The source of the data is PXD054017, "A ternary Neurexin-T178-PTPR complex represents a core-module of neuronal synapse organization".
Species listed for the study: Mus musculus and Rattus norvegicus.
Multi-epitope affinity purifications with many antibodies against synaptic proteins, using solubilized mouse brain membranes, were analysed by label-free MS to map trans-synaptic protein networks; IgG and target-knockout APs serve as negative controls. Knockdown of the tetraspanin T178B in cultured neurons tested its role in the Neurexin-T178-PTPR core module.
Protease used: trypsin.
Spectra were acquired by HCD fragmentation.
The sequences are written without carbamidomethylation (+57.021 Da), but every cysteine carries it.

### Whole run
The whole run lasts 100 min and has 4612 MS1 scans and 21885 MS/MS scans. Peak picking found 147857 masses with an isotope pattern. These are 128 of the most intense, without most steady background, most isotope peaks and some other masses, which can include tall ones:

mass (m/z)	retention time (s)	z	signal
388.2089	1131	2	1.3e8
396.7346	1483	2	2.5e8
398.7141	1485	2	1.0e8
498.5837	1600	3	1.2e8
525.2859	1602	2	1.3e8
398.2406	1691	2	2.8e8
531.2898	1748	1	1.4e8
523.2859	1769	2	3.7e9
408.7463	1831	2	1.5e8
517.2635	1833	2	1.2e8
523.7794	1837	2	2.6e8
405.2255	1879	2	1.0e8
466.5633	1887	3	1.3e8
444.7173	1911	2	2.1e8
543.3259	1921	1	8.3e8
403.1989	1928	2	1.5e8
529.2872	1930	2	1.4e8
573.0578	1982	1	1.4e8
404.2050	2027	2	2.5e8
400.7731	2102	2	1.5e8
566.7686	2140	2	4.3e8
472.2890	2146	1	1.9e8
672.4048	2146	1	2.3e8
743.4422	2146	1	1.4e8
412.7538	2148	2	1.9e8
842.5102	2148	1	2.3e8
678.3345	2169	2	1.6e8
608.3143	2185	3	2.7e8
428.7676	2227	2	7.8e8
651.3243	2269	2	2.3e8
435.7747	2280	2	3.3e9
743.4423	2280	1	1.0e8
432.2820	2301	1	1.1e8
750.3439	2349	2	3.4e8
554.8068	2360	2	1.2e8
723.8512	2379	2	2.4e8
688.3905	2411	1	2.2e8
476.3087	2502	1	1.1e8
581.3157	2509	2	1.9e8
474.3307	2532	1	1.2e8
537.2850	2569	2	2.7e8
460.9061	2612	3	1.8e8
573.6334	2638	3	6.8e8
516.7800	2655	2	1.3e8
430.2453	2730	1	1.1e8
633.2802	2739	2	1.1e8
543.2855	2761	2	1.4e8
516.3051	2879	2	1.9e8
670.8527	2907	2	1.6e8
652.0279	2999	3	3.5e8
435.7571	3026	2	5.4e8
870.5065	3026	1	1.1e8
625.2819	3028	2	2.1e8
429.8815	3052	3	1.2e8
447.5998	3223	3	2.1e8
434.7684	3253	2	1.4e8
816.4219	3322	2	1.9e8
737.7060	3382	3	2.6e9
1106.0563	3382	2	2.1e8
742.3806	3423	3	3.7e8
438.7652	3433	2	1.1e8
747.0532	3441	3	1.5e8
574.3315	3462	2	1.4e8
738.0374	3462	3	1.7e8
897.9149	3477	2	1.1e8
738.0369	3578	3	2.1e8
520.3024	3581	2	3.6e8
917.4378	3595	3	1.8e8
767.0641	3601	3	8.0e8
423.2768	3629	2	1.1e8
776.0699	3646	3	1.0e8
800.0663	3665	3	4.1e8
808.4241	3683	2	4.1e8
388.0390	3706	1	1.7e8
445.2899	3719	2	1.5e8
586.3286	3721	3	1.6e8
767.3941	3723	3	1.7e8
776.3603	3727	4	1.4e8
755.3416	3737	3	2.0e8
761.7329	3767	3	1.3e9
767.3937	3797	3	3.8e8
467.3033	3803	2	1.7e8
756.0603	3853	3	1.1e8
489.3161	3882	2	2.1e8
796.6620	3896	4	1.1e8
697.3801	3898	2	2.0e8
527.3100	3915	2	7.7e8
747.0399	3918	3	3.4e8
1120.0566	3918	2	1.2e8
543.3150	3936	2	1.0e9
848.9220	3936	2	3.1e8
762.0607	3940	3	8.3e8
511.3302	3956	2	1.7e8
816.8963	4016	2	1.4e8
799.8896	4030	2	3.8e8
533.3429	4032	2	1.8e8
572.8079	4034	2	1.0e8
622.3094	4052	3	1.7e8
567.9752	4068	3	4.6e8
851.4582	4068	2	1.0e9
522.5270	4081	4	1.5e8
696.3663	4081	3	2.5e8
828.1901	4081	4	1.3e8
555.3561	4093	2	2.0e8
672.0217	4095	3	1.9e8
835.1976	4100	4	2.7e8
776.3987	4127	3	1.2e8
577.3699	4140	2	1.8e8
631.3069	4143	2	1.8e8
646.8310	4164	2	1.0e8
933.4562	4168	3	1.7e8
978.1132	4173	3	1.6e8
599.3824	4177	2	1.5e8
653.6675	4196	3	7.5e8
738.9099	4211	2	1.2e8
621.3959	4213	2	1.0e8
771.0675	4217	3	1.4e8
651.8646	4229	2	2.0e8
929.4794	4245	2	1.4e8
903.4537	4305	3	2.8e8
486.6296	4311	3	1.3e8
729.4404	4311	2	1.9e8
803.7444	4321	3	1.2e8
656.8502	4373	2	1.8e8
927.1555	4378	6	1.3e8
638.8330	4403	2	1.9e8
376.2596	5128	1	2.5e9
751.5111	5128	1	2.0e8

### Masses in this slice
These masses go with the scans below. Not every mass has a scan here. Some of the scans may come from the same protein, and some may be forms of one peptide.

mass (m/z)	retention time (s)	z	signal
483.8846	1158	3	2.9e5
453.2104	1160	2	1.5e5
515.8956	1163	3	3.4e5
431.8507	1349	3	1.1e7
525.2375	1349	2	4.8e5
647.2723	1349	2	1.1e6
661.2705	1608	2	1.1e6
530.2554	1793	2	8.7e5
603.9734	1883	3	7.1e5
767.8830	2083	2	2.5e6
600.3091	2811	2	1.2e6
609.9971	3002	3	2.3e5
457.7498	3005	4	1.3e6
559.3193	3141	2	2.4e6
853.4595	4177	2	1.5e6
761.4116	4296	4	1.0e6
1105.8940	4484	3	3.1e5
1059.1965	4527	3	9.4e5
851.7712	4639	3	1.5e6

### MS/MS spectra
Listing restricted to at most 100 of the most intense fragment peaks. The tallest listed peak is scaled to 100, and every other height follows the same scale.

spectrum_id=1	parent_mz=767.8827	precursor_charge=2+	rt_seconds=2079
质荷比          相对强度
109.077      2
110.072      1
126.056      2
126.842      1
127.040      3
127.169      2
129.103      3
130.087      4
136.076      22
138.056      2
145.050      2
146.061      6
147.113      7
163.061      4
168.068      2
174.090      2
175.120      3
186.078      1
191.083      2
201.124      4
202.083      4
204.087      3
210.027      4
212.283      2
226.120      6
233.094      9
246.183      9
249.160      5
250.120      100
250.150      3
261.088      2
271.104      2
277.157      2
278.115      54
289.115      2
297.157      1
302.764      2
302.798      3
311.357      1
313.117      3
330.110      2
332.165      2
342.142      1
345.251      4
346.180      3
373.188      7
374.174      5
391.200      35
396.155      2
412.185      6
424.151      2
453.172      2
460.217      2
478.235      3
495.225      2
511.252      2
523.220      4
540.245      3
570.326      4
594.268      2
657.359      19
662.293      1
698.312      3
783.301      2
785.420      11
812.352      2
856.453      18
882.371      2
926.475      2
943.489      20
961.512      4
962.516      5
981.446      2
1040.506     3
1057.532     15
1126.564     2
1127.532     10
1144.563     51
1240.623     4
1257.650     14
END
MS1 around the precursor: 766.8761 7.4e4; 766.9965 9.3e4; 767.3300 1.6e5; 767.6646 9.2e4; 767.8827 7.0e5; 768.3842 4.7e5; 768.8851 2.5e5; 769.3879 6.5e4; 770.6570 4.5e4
Peak labels: 147.11 [y1 +K]; 246.18 [y2 +V]; 345.25 [y3 +V]; 570.33 [y6 +N[Ammonia-loss]GA]; 657.36 [y7 +S]; 785.42 [y8 +Q]; 856.45 [y9 +A]; 943.49 [y10 +S]; 1057.53 [y11 +N]; 1144.56 [y12 +S]; 1257.65 [y13 +I]; 278.12 [b2 +NY]; 391.20 [b3 +I]; 478.24 [b4 +S]; 129.10 [y1-H2O]; 130.09 [y1-NH3]; 1040.51 [y11-NH3]; 1126.56 [y12-H2O]; 1127.53 [y12-NH3]; 1240.62 [y13-NH3]; 261.09 [b2-NH3]; 373.19 [b3-H2O]; 374.17 [b3-NH3]; 460.22 [b4-H2O]; 250.12 [a2]; 174.09 [int SN-CO]; 201.12 [int IS]; 202.08 [int SN]; 249.16 [int YI-CO]; 271.10 [int SNS-H2O]; 277.16 [int YI]; 289.12 [int SNS]; 313.12 [int QSN[Ammonia-loss]]; 136.08 [imm. Y]
Putative peptide: NYISNSAQSN[Ammonia-loss]GAVVK
Posterior probability: 70%
Source protein: Neurexin-1 (Nrxn1, Q63372, Rattus norvegicus) (or a close relative), if the peptide is right

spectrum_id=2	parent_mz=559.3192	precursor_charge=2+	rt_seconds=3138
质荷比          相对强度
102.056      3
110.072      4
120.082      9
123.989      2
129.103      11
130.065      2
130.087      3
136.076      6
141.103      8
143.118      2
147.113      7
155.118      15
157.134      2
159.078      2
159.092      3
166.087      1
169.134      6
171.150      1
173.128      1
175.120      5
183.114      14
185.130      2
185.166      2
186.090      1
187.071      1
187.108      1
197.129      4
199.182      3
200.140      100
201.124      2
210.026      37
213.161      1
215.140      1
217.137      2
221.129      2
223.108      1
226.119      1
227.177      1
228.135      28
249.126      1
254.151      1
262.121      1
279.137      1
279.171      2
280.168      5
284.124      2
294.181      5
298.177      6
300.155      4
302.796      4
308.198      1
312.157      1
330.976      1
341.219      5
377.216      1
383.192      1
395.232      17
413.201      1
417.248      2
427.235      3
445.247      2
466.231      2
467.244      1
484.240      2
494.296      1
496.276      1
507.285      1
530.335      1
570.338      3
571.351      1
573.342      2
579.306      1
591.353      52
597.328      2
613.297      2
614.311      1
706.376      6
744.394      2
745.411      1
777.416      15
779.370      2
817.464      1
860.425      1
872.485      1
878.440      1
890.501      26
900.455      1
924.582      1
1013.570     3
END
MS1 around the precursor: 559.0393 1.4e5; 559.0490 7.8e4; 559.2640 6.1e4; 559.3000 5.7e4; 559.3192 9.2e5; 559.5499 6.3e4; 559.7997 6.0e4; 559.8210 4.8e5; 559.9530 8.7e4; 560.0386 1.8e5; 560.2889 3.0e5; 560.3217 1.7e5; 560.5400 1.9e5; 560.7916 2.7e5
Peak labels: 147.11 [y1 +K]; 294.18 [y2 +F]; 395.23 [y3 +T]; 494.30 [y4 +V]; 591.35 [y5 +P]; 706.38 [y6 +D]; 777.42 [y7 +A]; 890.50 [y8 +I]; 228.14 [b2 +NI]; 341.22 [b3 +I]; 129.10 [y1-H2O]; 130.09 [y1-NH3]; 377.22 [y3-H2O]; 573.34 [y5-H2O]; 872.49 [y8-H2O]; 200.14 [a2]; 157.13 [int IA-CO]; 159.08 [int AD-CO]; 169.13 [int PV-CO]; 173.13 [int VT-CO]; 183.11 [int VT-H2O]; 185.13 [int IA]; 187.07 [int AD]; 197.13 [int PV]; 199.18 [int II-CO]; 201.12 [int VT]; 221.13 [int TF-CO]; 227.18 [int II]; 249.13 [int TF]; 280.17 [int PVT-H2O]; 284.12 [int ADP]; 298.18 [int PVT]; 300.16 [int IAD]; 312.16 [int DPV]; 383.19 [int ADPV]; 413.20 [int DPVT]; 445.25 [int PVTF]; 120.08 [imm. F]
Putative peptide: NIIADPVTFK
Posterior probability: 99%
Source protein: Neurexin-1 (Nrxn1, Q63372, Rattus norvegicus) (or a close relative)

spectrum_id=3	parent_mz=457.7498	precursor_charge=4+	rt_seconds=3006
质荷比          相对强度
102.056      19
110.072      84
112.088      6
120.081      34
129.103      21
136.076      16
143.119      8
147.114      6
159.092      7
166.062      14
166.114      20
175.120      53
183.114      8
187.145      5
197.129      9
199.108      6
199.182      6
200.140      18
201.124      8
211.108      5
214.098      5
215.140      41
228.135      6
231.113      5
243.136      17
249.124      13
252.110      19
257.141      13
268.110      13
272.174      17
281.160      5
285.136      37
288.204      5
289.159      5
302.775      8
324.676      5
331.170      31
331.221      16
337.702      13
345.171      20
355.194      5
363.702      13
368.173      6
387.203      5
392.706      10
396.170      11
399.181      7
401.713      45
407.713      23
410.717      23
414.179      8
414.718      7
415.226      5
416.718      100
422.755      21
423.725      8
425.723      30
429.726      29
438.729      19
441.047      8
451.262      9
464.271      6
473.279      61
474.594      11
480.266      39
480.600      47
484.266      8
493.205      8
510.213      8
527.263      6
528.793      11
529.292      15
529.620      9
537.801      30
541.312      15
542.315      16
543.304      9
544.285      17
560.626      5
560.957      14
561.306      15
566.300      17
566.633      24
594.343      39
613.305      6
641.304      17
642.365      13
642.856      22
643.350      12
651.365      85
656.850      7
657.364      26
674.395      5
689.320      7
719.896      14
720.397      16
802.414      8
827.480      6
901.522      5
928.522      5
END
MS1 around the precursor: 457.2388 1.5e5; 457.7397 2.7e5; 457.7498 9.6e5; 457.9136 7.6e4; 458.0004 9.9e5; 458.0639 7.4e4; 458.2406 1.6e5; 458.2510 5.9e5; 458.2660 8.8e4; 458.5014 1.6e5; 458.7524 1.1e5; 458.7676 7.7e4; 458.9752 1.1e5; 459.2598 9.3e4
Peak labels: 175.12 [y1 +R]; 331.22 [y2 +R]; 166.11 [y2^2+]; 281.16 [y4^2+ +TE]; 674.40 [y5 +I]; 337.70 [y5^2+]; 422.76 [y7^2+ +GI]; 473.28 [y8^2+ +T]; 537.80 [y9^2+ +E]; 594.34 [y10^2+ +I]; 651.37 [y11^2+ +N]; 719.90 [y12^2+ +H]; 480.27 [y12^3+]; 529.29 [y13^3+ +F]; 243.14 [b2 +LE]; 527.26 [b4 +FH]; 641.30 [b5 +N]; 543.30 [y4-H2O]; 544.29 [y4-NH3]; 827.48 [y7-NH3]; 928.52 [y8-NH3]; 464.27 [y8-H2O^2+]; 528.79 [y9-H2O^2+]; 642.37 [y11-H2O^2+]; 642.86 [y11-NH3^2+]; 215.14 [a2]; 200.14 [int NI-CO]; 228.14 [int NI]; 252.11 [int HN]; 257.14 [int FH-CO]; 285.14 [int FH]; 387.20 [int TER]; 396.17 [int EFH-H2O]; 399.18 [int FHN]; 414.18 [int EFH]; 102.06 [imm. E]; 110.07 [imm. H]; 112.09 [imm. R-NH3]; 120.08 [imm. F]; 480.60 [y12^3+ isotope]; 720.40 [y12^2+ isotope]
Putative peptide: LEFHNIETGIITERR
Posterior probability: 99%
Source protein: Neurexin-1 (Nrxn1, Q63372, Rattus norvegicus)

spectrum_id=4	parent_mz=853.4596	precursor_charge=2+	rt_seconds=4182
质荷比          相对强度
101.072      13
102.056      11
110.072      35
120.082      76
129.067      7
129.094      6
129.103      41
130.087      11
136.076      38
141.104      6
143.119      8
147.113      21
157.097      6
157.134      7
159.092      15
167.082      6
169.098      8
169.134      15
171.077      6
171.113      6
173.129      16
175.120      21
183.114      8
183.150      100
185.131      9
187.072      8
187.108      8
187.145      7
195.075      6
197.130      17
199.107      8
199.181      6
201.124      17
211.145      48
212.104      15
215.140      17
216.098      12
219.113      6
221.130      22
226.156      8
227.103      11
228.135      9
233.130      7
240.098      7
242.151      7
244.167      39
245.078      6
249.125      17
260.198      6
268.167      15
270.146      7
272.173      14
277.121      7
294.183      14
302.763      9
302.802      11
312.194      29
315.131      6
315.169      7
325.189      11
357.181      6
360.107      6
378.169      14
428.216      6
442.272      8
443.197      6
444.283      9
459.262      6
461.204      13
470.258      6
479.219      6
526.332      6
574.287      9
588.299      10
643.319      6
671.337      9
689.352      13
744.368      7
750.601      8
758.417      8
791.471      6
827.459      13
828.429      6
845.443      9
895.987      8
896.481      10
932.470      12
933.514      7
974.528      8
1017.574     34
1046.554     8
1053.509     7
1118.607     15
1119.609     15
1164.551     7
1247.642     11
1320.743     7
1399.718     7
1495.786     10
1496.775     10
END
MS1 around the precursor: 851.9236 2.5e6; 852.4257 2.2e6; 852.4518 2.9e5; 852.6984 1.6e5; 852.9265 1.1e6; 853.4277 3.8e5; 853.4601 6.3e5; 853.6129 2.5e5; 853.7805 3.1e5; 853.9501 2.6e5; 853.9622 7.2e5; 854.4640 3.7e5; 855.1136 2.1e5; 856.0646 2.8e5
Peak labels: 147.11 [y1 +K]; 244.17 [y2 +P]; 444.28 [y4 +SL]; 791.47 [y7 +SFI]; 1017.57 [y9 +PE]; 1118.61 [y10 +T]; 1247.64 [y11 +E]; 1495.79 [y13 +TF]; 211.15 [b2 +PI]; 312.19 [b3 +T]; 459.26 [b4 +F]; 588.30 [b5 +E]; 689.35 [b6 +T]; 129.10 [y1-H2O]; 130.09 [y1-NH3]; 226.16 [y2-H2O]; 294.18 [b3-H2O]; 671.34 [b6-H2O]; 183.15 [a2]; 378.17 [int TFE]; 461.20 [int PESF]; 574.29 [int PESFI]; 102.06 [imm. E]; 120.08 [imm. F]; 1119.61 [y10 isotope]
Putative peptide: PITFETPESFISLPK
Posterior probability: 99%
Source protein: Neurexin-1 (Nrxn1, Q63372, Rattus norvegicus)

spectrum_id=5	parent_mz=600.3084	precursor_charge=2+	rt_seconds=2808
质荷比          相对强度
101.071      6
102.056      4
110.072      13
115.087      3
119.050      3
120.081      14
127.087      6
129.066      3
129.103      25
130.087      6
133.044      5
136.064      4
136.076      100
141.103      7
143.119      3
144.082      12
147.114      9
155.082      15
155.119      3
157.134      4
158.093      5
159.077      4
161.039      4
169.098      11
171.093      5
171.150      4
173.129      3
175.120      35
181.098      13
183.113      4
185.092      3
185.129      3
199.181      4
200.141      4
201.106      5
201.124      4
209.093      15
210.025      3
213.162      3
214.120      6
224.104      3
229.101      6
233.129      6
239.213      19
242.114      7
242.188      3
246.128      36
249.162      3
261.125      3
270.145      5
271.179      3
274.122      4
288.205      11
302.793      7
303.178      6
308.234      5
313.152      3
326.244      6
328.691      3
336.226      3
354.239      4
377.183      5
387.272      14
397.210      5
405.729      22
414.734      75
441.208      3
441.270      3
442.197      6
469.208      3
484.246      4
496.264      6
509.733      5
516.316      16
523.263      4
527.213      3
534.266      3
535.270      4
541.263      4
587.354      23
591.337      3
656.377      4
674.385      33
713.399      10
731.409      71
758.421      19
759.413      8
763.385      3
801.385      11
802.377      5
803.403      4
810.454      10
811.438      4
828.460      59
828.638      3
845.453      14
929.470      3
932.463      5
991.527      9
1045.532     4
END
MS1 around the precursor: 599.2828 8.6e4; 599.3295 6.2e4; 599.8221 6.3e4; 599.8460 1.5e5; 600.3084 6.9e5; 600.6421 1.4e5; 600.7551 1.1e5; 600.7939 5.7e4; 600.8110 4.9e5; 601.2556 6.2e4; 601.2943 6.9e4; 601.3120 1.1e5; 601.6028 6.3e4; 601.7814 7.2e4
Peak labels: 175.12 [y1 +R]; 288.21 [y2 +I]; 387.27 [y3 +V]; 516.32 [y4 +E]; 587.35 [y5 +A]; 674.39 [y6 +S]; 731.41 [y7 +G]; 828.46 [y8 +P]; 414.73 [y8^2+]; 991.53 [y9 +Y]; 496.26 [y9^2+]; 209.09 [b2 +[Glu->pyro-Glu]-EP]; 469.21 [b4 +YP]; 158.09 [y1-NH3]; 271.18 [y2-NH3]; 656.38 [y6-H2O]; 328.69 [y6-H2O^2+]; 713.40 [y7-H2O]; 810.45 [y8-H2O]; 811.44 [y8-NH3]; 405.73 [y8-H2O^2+]; 181.10 [a2]; 127.09 [int PG-CO]; 155.08 [int PG]; 159.08 [int SA]; 213.16 [int VI]; 224.10 [int PGS-H2O]; 233.13 [int PY-CO]; 242.11 [int PGS]; 261.13 [int PY]; 313.15 [int PGSA]; 442.20 [int PGSAE]; 541.26 [int PGSAEV]; 102.06 [imm. E]; 136.08 [imm. Y]
Putative peptide: [Glu->pyro-Glu]-EPYPGSAEVIR
Posterior probability: 75%
Source protein: Neurexin-1 (Nrxn1, Q63372, Rattus norvegicus), if the peptide is right

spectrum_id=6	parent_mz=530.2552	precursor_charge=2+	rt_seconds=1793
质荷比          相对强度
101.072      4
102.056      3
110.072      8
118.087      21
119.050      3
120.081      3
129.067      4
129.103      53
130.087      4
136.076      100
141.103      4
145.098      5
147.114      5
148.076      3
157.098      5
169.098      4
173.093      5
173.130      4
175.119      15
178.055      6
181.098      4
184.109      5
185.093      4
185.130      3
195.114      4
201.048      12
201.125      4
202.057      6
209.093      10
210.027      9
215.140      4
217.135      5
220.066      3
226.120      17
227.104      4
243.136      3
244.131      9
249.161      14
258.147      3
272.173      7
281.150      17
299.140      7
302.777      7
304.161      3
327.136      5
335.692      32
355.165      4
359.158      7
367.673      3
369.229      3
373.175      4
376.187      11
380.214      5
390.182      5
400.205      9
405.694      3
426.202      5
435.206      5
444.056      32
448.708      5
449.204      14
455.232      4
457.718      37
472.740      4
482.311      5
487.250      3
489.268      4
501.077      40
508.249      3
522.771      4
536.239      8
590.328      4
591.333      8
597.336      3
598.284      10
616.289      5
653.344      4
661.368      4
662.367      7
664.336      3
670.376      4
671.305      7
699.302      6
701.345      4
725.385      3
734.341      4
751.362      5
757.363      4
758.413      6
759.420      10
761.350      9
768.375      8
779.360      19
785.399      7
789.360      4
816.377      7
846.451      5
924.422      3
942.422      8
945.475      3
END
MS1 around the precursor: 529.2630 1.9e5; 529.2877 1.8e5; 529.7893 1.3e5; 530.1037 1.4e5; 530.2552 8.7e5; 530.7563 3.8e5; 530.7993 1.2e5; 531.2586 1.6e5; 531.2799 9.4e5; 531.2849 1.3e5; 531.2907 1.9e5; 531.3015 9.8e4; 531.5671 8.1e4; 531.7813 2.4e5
Peak labels: 118.09 [y1 +V]; 281.15 [y2 +Y]; 701.35 [y5 +KEY]; 816.38 [y6 +D]; 472.74 [y7^2+ +K]; 244.13 [b2 +N[Deamidated]K]; 359.16 [b3 +D]; 487.25 [b4 +K]; 616.29 [b5 +E]; 779.36 [b6 +Y]; 390.18 [b6^2+]; 942.42 [b7 +Y]; 426.20 [y3-H2O]; 226.12 [b2-H2O]; 227.10 [b2-NH3]; 598.28 [b5-H2O]; 761.35 [b6-H2O]; 924.42 [b7-H2O]; 751.36 [a6]; 355.17 [int DKE-H2O]; 373.18 [int DKE]; 536.24 [int DKEY]; 102.06 [imm. E]; 136.08 [imm. Y]
Putative peptide: N[Deamidated]KDKEYYV
Posterior probability: 99%
Source protein: Neurexin-1 (Nrxn1, Q63372, Rattus norvegicus) (or a close relative)

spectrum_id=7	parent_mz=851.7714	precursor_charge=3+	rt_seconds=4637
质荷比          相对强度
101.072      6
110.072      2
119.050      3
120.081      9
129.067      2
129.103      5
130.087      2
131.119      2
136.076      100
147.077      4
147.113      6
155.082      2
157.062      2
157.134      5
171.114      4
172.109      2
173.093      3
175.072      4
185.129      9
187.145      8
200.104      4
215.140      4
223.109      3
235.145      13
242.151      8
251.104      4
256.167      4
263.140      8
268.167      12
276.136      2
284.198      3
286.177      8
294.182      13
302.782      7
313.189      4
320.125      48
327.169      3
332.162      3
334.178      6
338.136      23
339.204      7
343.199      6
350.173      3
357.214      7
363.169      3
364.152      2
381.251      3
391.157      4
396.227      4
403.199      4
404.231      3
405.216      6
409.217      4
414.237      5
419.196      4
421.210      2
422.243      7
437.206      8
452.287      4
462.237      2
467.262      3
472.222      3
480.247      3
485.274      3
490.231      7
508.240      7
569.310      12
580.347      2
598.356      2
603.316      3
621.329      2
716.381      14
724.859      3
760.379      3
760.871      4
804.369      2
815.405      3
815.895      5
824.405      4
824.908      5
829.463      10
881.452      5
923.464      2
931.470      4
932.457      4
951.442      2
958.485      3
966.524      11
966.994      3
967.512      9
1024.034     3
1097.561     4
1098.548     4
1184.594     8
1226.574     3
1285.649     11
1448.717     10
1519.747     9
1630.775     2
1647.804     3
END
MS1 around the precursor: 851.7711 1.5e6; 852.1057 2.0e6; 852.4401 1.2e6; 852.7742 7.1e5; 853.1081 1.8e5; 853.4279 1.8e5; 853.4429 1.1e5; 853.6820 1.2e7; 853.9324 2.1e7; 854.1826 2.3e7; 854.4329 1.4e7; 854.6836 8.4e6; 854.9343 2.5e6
Peak labels: 147.11 [y1 +K]; 294.18 [y2 +F]; 422.24 [y3 +Q]; 569.31 [y4 +F]; 716.38 [y5 +F]; 829.46 [y6 +L]; 966.52 [y7 +H]; 1097.56 [y8 +M]; 1184.59 [y9 +S]; 1285.65 [y10 +T]; 1448.72 [y11 +Y]; 724.86 [y11^2+]; 1519.75 [y12 +A]; 760.38 [y12^2+]; 1647.80 [y13 +Q]; 824.41 [y13^2+]; 931.47 [y15^2+ +TL]; 966.99 [y16^2+ +A]; 175.07 [b2 +SS]; 338.14 [b3 +Y]; 437.21 [b4 +V]; 508.24 [b5 +A]; 621.33 [b6 +L]; 129.10 [y1-H2O]; 130.09 [y1-NH3]; 404.23 [y3-H2O]; 405.22 [y3-NH3]; 1630.78 [y13-NH3]; 815.41 [y13-H2O^2+]; 815.90 [y13-NH3^2+]; 958.49 [y16-NH3^2+]; 157.06 [b2-H2O]; 320.13 [b3-H2O]; 419.20 [b4-H2O]; 490.23 [b5-H2O]; 603.32 [b6-H2O]; 147.08 [a2]; 480.25 [a5]; 155.08 [int AT-H2O]; 157.13 [int AL-CO]; 171.11 [int VA]; 172.11 [int QA-CO]; 173.09 [int AT]; 185.13 [int AL]; 187.15 [int TL-CO]; 200.10 [int QA]; 215.14 [int TL]; 223.11 [int SY-CO]; 235.15 [int YV-CO]; 242.15 [int LQ]; 251.10 [int SY]; 256.17 [int ALA]; 263.14 [int YV]; 268.17 [int LAT-H2O]; 276.14 [int FQ]; 284.20 [int VAL]; 286.18 [int LAT]; 313.19 [int LQA]; 332.16 [int SYV-H2O]; 334.18 [int YVA]; 343.20 [int TLQ]; 350.17 [int SYV]; 357.21 [int ALAT]; 363.17 [int QAY]; 414.24 [int ATLQ]; 421.21 [int SYVA]; 101.07 [imm. Q]; 110.07 [imm. H]; 120.08 [imm. F]; 136.08 [imm. Y]; 824.91 [y13^2+ isotope]
Putative peptide: SSYVALATLQAYTSMHLFFQFK
Posterior probability: 99%
Source protein: Neurexin-1 (Nrxn1, Q63372, Rattus norvegicus)

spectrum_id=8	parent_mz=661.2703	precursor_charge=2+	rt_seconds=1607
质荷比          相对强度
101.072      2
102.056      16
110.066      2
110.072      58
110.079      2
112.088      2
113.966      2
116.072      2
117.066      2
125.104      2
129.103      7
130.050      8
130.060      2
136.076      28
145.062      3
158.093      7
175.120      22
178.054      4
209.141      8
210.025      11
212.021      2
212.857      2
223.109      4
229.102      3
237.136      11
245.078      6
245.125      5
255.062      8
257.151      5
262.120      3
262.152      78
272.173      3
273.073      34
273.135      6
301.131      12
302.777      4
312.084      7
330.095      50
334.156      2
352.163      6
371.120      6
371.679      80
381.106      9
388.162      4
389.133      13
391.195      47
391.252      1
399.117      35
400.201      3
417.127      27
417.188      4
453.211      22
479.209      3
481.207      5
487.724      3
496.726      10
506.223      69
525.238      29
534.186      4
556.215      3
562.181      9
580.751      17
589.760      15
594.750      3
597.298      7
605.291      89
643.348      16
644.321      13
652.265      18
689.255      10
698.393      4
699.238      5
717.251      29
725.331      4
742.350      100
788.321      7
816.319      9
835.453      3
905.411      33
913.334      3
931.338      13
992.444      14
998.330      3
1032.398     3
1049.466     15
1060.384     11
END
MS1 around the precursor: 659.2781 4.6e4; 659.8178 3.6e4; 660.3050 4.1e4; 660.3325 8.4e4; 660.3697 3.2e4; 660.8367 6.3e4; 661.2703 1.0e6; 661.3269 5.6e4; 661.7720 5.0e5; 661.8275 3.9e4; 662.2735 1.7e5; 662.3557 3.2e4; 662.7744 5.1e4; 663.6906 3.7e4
Peak labels: 175.12 [y1 +R]; 262.15 [y2 +S]; 391.20 [y3 +E]; 506.22 [y4 +D]; 605.29 [y5 +V]; 742.35 [y6 +H]; 371.68 [y6^2+]; 905.41 [y7 +Y]; 453.21 [y7^2+]; 992.44 [y8 +S]; 496.73 [y8^2+]; 1049.47 [y9 +G]; 525.24 [y9^2+]; 589.76 [y10^2+ +E]; 273.07 [b2 +[Formyl]-DE]; 330.10 [b3 +G]; 417.13 [b4 +S]; 717.25 [b6 +YH]; 816.32 [b7 +V]; 931.34 [b8 +D]; 1060.38 [b9 +E]; 158.09 [y1-NH3]; 245.13 [y2-NH3]; 725.33 [y6-NH3]; 487.72 [y8-H2O^2+]; 580.75 [y10-H2O^2+]; 255.06 [b2-H2O]; 312.08 [b3-H2O]; 399.12 [b4-H2O]; 562.18 [b5-H2O]; 699.24 [b6-H2O]; 913.33 [b8-H2O]; 245.08 [a2]; 389.13 [a4]; 689.26 [a6]; 788.32 [a7]; 1032.40 [a9]; 652.27 [prec-H2O^2+]; 117.07 [int GS-CO]; 145.06 [int GS]; 209.14 [int HV-CO]; 237.14 [int HV]; 273.14 [int YH-CO]; 301.13 [int YH]; 352.16 [int HVD]; 388.16 [int SYH]; 400.20 [int YHV]; 481.21 [int HVDE]; 102.06 [imm. E]; 110.07 [imm. H]; 112.09 [imm. R-NH3]; 136.08 [imm. Y]
Putative peptide: [Formyl]-DEGSYHVDESR
Posterior probability: 90%
Source protein: Neurexin-1 (Nrxn1, Q63372, Rattus norvegicus)

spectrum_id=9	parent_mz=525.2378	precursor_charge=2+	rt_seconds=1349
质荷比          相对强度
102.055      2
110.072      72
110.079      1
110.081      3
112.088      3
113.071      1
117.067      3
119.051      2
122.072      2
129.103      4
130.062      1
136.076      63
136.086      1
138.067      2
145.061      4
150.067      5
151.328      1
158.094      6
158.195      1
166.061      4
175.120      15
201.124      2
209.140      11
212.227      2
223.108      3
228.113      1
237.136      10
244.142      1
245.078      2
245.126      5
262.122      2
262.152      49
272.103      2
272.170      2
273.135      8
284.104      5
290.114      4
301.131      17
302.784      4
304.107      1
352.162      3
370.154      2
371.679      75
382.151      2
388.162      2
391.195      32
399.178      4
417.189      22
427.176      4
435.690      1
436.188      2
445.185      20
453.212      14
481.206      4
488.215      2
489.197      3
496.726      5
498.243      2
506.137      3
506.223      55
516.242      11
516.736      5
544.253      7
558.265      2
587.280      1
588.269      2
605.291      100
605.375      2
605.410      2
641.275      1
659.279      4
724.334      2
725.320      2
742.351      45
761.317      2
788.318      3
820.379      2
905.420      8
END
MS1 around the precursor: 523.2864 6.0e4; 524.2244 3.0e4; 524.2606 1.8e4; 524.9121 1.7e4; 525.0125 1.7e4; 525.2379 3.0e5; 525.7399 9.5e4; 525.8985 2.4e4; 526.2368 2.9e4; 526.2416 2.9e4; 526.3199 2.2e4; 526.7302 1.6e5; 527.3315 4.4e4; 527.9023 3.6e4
Against scan 8, the neutral mass is about 272.07 Da lighter. The peaks in common include that scan's y3, y4, y5, y6, y6^2+, y7, y7^2+ and y8^2+. Moved by the same mass: that scan's b4 to 145.06 (b2 here), b6 to 445.19 (b4 here), b7 to 544.25 (b5 here), b8 to 659.28 (b6 here), b9 to 788.32 (b7 here).
Peak labels: 175.12 [y1 +R]; 262.15 [y2 +S]; 391.20 [y3 +E]; 506.22 [y4 +D]; 605.29 [y5 +V]; 742.35 [y6 +H]; 371.68 [y6^2+]; 905.42 [y7 +Y]; 453.21 [y7^2+]; 496.73 [y8^2+ +S]; 145.06 [b2 +GS]; 445.19 [b4 +YH]; 544.25 [b5 +V]; 659.28 [b6 +D]; 788.32 [b7 +E]; 158.09 [y1-NH3]; 244.14 [y2-H2O]; 245.13 [y2-NH3]; 488.22 [y4-H2O]; 489.20 [y4-NH3]; 587.28 [y5-H2O]; 588.27 [y5-NH3]; 724.33 [y6-H2O]; 725.32 [y6-NH3]; 290.11 [b3-H2O]; 427.18 [b4-H2O]; 641.28 [b6-H2O]; 117.07 [a2]; 417.19 [a4]; 209.14 [int HV-CO]; 237.14 [int HV]; 245.08 [int DE]; 273.14 [int YH-CO]; 301.13 [int YH]; 352.16 [int HVD]; 370.15 [int SYH-H2O]; 388.16 [int SYH]; 481.21 [int HVDE]; 102.06 [imm. E]; 110.07 [imm. H]; 112.09 [imm. R-NH3]; 136.08 [imm. Y]
Putative peptide: GSYHVDESR
Posterior probability: 99%
Source protein: Neurexin-1 (Nrxn1, Q63372, Rattus norvegicus)

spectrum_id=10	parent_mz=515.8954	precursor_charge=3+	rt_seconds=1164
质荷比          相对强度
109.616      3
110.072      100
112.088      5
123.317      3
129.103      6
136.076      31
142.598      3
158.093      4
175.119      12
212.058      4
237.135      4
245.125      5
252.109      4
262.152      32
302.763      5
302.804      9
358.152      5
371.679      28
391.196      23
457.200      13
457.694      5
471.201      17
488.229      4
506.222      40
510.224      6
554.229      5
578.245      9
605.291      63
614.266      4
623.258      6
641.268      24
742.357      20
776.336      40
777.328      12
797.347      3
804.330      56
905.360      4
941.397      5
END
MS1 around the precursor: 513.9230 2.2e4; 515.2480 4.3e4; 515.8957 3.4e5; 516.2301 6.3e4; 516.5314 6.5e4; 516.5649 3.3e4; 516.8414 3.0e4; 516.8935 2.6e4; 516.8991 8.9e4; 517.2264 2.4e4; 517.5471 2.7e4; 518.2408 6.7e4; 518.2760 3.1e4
Compared with scan 9, this peptide measures about 496.20 Da heavier. Shared peaks include that scan's y1, y2, y3, y4, y5, y6 and y6^2+. Shifted by that mass: that scan's b2 to 641.27 (b6 here), b4 to 941.40 (b8 here).
Peak labels: 175.12 [y1 +R]; 262.15 [y2 +S]; 391.20 [y3 +E]; 506.22 [y4 +D]; 605.29 [y5 +V]; 742.36 [y6 +H]; 371.68 [y6^2+]; 554.23 [b5]; 641.27 [b6 +S]; 804.33 [b7 +Y]; 941.40 [b8 +H]; 471.20 [b8^2+]; 578.25 [b10^2+ +VD]; 158.09 [y1-NH3]; 245.13 [y2-NH3]; 623.26 [b6-H2O]; 776.34 [a7]; 510.22 [prec-NH3^3+]; 237.14 [int HV]; 110.07 [imm. H]; 112.09 [imm. R-NH3]; 136.08 [imm. Y]
Putative peptide: NRD[Dehydrated]EGSYHVDESR
Posterior probability: 55%
Close rivals: NRDE[Dehydrated]GSYHVDESR (30%)
Source protein: Neurexin-1 (Nrxn1, Q63372, Rattus norvegicus), if the peptide is right

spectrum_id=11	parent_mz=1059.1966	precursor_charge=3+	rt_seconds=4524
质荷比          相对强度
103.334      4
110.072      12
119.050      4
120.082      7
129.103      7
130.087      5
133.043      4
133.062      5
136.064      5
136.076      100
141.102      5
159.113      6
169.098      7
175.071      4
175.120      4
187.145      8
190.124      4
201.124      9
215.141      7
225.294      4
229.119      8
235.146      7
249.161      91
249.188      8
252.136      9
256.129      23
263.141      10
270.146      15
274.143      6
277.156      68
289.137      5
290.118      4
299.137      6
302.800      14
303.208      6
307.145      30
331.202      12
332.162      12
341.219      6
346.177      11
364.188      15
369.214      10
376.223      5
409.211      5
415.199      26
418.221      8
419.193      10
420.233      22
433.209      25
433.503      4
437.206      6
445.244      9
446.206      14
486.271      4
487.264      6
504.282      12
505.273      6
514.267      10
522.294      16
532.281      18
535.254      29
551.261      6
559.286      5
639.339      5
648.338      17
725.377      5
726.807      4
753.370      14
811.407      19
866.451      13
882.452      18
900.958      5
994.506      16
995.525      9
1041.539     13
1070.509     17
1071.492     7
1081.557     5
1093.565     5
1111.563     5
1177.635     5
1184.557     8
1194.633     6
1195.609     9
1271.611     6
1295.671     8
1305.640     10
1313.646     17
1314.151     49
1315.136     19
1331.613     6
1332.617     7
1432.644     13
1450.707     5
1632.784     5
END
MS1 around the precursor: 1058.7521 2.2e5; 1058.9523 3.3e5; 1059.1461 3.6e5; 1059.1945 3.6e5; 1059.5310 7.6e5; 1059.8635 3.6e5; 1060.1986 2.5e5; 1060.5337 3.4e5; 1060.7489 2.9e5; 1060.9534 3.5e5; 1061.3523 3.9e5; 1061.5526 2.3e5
Peak labels: 307.15 [y2 +CK]; 420.23 [y3 +L]; 535.25 [y4 +D]; 648.34 [y5 +I]; 811.41 [y6 +Y]; 882.45 [y7 +A]; 1070.51 [y9 +GM]; 1184.56 [y10 +N]; 1331.61 [y11 +F]; 1432.64 [y12 +T]; 1632.78 [y14 +SL]; 1313.65 [y23^2+]; 277.16 [b2 +YL]; 364.19 [b3 +S]; 129.10 [y1-H2O]; 130.09 [y1-NH3]; 289.14 [y2-H2O]; 290.12 [y2-NH3]; 346.18 [b3-H2O]; 433.21 [b4-H2O]; 532.28 [b5-H2O]; 249.16 [a2]; 175.07 [int SS]; 187.15 [int LT-CO]; 201.12 [int LS]; 215.14 [int LT]; 229.12 [int ID]; 256.13 [int SSV-H2O]; 274.14 [int SSV]; 299.14 [int PSN]; 446.21 [int PSNF]; 559.29 [int PSNFI]; 110.07 [imm. H]; 120.08 [imm. F]; 133.04 [imm. C(cam)]; 136.08 [imm. Y]; 1314.15 [y23^2+ isotope]; 1332.62 [y11 isotope]
Putative peptide: YLSSVPSNFIGHLQSLTFNGMAYIDLCK
Posterior probability: 99%
Source protein: Neurexin-1 (Nrxn1, Q63372, Rattus norvegicus)

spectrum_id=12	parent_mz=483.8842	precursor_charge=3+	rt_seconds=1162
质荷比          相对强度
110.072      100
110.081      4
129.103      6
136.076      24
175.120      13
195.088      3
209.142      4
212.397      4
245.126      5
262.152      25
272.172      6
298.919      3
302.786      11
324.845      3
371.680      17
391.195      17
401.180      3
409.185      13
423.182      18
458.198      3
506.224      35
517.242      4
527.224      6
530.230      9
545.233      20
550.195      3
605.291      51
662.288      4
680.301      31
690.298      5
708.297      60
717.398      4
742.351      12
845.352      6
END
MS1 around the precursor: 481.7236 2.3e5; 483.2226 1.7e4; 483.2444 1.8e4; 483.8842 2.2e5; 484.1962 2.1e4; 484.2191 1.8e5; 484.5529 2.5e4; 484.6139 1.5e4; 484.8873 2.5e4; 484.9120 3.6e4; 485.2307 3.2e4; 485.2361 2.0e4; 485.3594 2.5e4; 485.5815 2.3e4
Compared with scan 9, the neutral mass is about 400.17 Da heavier. The peaks in common include scan 9's y1, y2, y3, y4, y5, y6 and y6^2+. Shifted by that mass: that scan's b2 to 545.23 (b5 here), b4 to 845.35 (b7 here).
Peak labels: 175.12 [y1 +R]; 262.15 [y2 +S]; 391.20 [y3 +E]; 506.22 [y4 +D]; 605.29 [y5 +V]; 742.35 [y6 +H]; 371.68 [y6^2+]; 401.18 [b3 +RDE]; 458.20 [b4 +G]; 545.23 [b5 +S]; 708.30 [b6 +Y]; 845.35 [b7 +H]; 423.18 [b7^2+]; 530.23 [b9^2+ +VD]; 245.13 [y2-NH3]; 527.22 [b5-H2O]; 517.24 [a5]; 680.30 [a6]; 110.07 [imm. H]; 136.08 [imm. Y]
Putative peptide: RDEGSYHVDESR
Posterior probability: 99%
Source protein: Neurexin-1 (Nrxn1, Q63372, Rattus norvegicus)

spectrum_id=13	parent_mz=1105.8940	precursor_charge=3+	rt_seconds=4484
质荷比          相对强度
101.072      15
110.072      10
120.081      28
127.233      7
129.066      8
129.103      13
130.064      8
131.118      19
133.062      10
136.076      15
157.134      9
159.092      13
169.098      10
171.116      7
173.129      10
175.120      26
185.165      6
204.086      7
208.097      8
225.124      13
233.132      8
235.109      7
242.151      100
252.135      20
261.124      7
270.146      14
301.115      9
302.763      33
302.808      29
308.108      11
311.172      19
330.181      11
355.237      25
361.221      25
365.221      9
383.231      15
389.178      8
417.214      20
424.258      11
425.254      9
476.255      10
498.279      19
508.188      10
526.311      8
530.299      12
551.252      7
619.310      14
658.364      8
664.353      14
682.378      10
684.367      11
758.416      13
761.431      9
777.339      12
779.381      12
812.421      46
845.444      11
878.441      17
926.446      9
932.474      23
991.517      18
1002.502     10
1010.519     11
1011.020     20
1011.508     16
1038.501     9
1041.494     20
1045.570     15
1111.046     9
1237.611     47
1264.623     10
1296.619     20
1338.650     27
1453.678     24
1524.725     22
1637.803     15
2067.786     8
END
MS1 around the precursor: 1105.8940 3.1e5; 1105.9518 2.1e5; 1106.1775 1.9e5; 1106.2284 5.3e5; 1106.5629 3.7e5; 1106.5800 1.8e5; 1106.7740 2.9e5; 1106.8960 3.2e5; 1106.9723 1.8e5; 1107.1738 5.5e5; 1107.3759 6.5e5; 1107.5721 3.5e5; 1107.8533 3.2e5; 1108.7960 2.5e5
Peak labels: 175.12 [y1 +R]; 361.22 [y3 +SV]; 498.28 [y4 +H]; 684.37 [y5 +W]; 812.42 [y7 +GA]; 1041.49 [y9 +ND]; 1237.61 [y11 +PV]; 619.31 [y11^2+]; 1338.65 [y12 +T]; 1453.68 [y13 +D]; 1524.73 [y14 +A]; 1637.80 [y15 +L]; 1010.52 [y19^2+]; 242.15 [b2 +LQ]; 355.24 [b3 +L]; 1296.62 [b11]; 225.12 [b2-NH3]; 424.26 [b4-H2O]; 658.36 [b6-H2O]; 129.07 [int GA]; 169.10 [int PA]; 235.11 [int SF]; 252.14 [int PAT-H2O]; 270.15 [int PAT]; 308.11 [int FC]; 311.17 [int PVN]; 383.23 [int PATL]; 476.26 [int QLSF]; 508.19 [int FCAE]; 101.07 [imm. Q]; 110.07 [imm. H]; 120.08 [imm. F]; 159.09 [imm. W]; 1011.02 [y19^2+ isotope]
Putative peptide: LQLSFSIFCAEPATLLADTPVNDGAWHSVR
Posterior probability: 90%
Source protein: Neurexin-1 (Nrxn1, Q63372, Rattus norvegicus)

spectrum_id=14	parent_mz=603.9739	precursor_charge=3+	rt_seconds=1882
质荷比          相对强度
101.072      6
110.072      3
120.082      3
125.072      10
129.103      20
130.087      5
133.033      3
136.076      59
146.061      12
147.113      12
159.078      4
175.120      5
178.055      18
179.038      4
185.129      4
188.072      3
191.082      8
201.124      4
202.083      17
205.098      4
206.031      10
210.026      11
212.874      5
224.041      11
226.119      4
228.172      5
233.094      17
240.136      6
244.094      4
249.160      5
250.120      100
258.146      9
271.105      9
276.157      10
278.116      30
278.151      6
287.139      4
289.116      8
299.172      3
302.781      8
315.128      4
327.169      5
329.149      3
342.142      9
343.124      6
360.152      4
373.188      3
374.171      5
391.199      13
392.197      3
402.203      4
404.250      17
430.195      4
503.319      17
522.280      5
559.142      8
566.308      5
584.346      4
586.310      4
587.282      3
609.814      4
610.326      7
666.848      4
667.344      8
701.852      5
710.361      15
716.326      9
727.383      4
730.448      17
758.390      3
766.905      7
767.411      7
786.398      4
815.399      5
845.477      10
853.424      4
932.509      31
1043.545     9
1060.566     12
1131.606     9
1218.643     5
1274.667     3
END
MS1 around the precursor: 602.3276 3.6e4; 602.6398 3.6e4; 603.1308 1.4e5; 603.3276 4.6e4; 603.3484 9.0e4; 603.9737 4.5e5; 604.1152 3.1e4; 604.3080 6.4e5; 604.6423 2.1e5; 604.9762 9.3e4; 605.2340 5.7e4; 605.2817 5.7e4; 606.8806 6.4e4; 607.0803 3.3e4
Peak labels: 147.11 [y1 +K]; 276.16 [y2 +E]; 404.25 [y3 +K]; 503.32 [y4 +V]; 730.45 [y7 +GAV]; 845.48 [y8 +N[Deamidated]]; 932.51 [y9 +S]; 1060.57 [y10 +Q]; 1131.61 [y11 +A]; 566.31 [y11^2+]; 1218.64 [y12 +S]; 609.81 [y12^2+]; 666.85 [y13^2+ +N]; 710.36 [y14^2+ +S]; 766.91 [y15^2+ +I]; 278.12 [b2 +NY]; 391.20 [b3 +I]; 129.10 [y1-H2O]; 130.09 [y1-NH3]; 258.15 [y2-H2O]; 1043.55 [y10-NH3]; 522.28 [y10-NH3^2+]; 701.85 [y14-NH3^2+]; 758.39 [y15-NH3^2+]; 373.19 [b3-H2O]; 374.17 [b3-NH3]; 250.12 [a2]; 159.08 [int SA]; 201.12 [int IS]; 202.08 [int SN]; 228.17 [int VK]; 244.09 [int N[Deamidated]GA]; 271.11 [int SNS-H2O]; 287.14 [int SAQ]; 289.12 [int SNS]; 360.15 [int SNSA]; 402.20 [int ISNS]; 101.07 [imm. Q]; 136.08 [imm. Y]; 767.41 [y15^2+ isotope]
Putative peptide: NYISNSAQSN[Deamidated]GAVVKEK
Posterior probability: 99%
Source protein: Neurexin-1 (Nrxn1, Q63372, Rattus norvegicus) (or a close relative)

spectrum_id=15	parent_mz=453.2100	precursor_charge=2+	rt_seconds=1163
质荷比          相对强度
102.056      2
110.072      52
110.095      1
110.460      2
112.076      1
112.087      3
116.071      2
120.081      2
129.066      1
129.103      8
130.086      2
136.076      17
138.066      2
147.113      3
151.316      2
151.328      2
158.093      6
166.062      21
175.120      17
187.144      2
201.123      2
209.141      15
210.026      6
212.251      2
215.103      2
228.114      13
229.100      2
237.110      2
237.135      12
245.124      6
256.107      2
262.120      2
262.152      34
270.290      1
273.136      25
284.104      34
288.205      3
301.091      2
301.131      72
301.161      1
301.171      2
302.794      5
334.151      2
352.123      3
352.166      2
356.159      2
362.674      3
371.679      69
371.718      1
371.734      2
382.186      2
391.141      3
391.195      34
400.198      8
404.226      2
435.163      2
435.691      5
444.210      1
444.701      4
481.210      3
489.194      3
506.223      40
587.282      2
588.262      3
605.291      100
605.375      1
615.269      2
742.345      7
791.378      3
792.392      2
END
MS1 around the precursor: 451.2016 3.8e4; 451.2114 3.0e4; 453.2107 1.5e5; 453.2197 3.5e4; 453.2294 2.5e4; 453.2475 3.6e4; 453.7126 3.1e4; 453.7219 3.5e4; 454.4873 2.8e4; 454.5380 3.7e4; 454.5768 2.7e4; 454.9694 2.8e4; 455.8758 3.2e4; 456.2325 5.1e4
Against scan 9, the neutral mass is about 144.06 Da lighter. The peaks in common include that scan's y1, y2, y3, y4, y5, y6 and y6^2+. Shifted by that mass: that scan's b4 to 301.13 (b2 here), b5 to 400.20 (b3 here).
Peak labels: 175.12 [y1 +R]; 262.15 [y2 +S]; 391.20 [y3 +E]; 506.22 [y4 +D]; 605.29 [y5 +V]; 742.35 [y6 +H]; 371.68 [y6^2+]; 301.13 [b2 +YH]; 400.20 [b3 +V]; 158.09 [y1-NH3]; 245.12 [y2-NH3]; 489.19 [y4-NH3]; 587.28 [y5-H2O]; 588.26 [y5-NH3]; 362.67 [y6-H2O^2+]; 382.19 [b3-H2O]; 273.14 [a2]; 444.21 [prec-H2O^2+]; 444.70 [prec-NH3^2+]; 209.14 [int HV-CO]; 215.10 [int VD]; 237.14 [int HV]; 352.17 [int HVD]; 481.21 [int HVDE]; 102.06 [imm. E]; 110.07 [imm. H]; 112.09 [imm. R-NH3]; 136.08 [imm. Y]
Putative peptide: YHVDESR
Posterior probability: 99%
Source protein: Neurexin-1 (Nrxn1, Q63372, Rattus norvegicus)

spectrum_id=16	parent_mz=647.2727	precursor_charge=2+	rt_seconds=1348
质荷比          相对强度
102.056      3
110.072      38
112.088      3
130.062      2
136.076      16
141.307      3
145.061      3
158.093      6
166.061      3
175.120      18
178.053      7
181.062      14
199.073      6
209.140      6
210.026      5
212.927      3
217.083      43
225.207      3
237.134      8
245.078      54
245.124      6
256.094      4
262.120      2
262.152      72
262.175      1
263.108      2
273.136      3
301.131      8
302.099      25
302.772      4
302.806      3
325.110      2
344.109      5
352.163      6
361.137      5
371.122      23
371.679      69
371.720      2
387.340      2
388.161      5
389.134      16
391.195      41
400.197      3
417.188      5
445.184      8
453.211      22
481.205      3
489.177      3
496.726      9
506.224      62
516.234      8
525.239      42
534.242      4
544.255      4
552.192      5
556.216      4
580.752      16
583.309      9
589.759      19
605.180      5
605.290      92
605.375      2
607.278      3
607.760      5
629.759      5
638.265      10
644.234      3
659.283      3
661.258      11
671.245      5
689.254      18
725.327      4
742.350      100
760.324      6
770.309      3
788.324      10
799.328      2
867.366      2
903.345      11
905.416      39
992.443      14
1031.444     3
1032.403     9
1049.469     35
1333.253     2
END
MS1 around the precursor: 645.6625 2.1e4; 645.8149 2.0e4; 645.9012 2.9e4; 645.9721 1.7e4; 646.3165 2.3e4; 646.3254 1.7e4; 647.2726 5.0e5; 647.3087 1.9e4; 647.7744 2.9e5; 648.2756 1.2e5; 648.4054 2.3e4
Against scan 8, the neutral mass is about 28.00 Da lighter. The peaks in common include scan 8's y6^2+, y7, y7^2+, y8, y8^2+, y9, y9^2+ and y10^2+. Shifted by that mass: that scan's b2 to 245.08, b3 to 302.10, b4 to 389.13, b6 to 689.25, b7 to 788.32.
Peak labels: 175.12 [y1 +R]; 262.15 [y2 +S]; 391.20 [y3 +E]; 506.22 [y4 +D]; 605.29 [y5 +V]; 742.35 [y6 +H]; 371.68 [y6^2+]; 905.42 [y7 +Y]; 453.21 [y7^2+]; 992.44 [y8 +S]; 496.73 [y8^2+]; 1049.47 [y9 +G]; 525.24 [y9^2+]; 589.76 [y10^2+ +E]; 245.08 [b2 +DE]; 302.10 [b3 +G]; 389.13 [b4 +S]; 552.19 [b5 +Y]; 689.25 [b6 +H]; 788.32 [b7 +V]; 903.35 [b8 +D]; 1032.40 [b9 +E]; 158.09 [y1-NH3]; 245.12 [y2-NH3]; 725.33 [y6-NH3]; 516.23 [y9-H2O^2+]; 580.75 [y10-H2O^2+]; 371.12 [b4-H2O]; 671.25 [b6-H2O]; 770.31 [b7-H2O]; 217.08 [a2]; 361.14 [a4]; 661.26 [a6]; 760.32 [a7]; 638.27 [prec-H2O^2+]; 145.06 [int GS]; 209.14 [int HV-CO]; 237.13 [int HV]; 273.14 [int YH-CO]; 301.13 [int YH]; 352.16 [int HVD]; 388.16 [int SYH]; 400.20 [int YHV]; 445.18 [int GSYH]; 481.21 [int HVDE]; 102.06 [imm. E]; 110.07 [imm. H]; 112.09 [imm. R-NH3]; 136.08 [imm. Y]
Putative peptide: DEGSYHVDESR
Posterior probability: 99%
Source protein: Neurexin-1 (Nrxn1, Q63372, Rattus norvegicus)

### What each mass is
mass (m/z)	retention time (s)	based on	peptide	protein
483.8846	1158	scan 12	RDEGSYHVDESR	Nrxn1
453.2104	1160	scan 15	YHVDESR	Nrxn1
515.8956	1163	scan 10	NRD[Dehydrated]EGSYHVDESR (uncertain)	Nrxn1, if the peptide is right
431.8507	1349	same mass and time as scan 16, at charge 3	DEGSYHVDESR	Nrxn1
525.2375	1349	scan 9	GSYHVDESR	Nrxn1
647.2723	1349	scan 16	DEGSYHVDESR	Nrxn1
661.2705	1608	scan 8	[Formyl]-DEGSYHVDESR	Nrxn1
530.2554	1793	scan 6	N[Deamidated]KDKEYYV	Nrxn1 (or a close relative)
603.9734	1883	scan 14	NYISNSAQSN[Deamidated]GAVVKEK	Nrxn1 (or a close relative)
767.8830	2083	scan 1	NYISNSAQSN[Ammonia-loss]GAVVK (uncertain)	Nrxn1 (or a close relative), if the peptide is right
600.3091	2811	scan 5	[Glu->pyro-Glu]-EPYPGSAEVIR (uncertain)	Nrxn1, if the peptide is right
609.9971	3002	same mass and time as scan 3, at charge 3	LEFHNIETGIITERR	Nrxn1
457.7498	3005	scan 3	LEFHNIETGIITERR	Nrxn1
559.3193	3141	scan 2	NIIADPVTFK	Nrxn1 (or a close relative)
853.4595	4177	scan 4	PITFETPESFISLPK	Nrxn1
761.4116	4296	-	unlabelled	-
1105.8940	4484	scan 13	LQLSFSIFCAEPATLLADTPVNDGAWHSVR	Nrxn1
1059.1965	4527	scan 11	YLSSVPSNFIGHLQSLTFNGMAYIDLCK	Nrxn1
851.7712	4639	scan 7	SSYVALATLQAYTSMHLFFQFK	Nrxn1

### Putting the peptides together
- Scans 2, 3, 4, 6, 7, 8, 9, 11, 12, 13, 14, 15 and 16: 12 peptides of Neurexin-1 (Nrxn1, Q63372, Rattus norvegicus). These scans cover residues 89-118, 504-518, 865-907, 924-933, 936-957, 1481-1509 and 1523-1530 of its 1530 residues. 3 of the peptides could also come from a close relative. Scans 1, 5 and 10 may belong here too.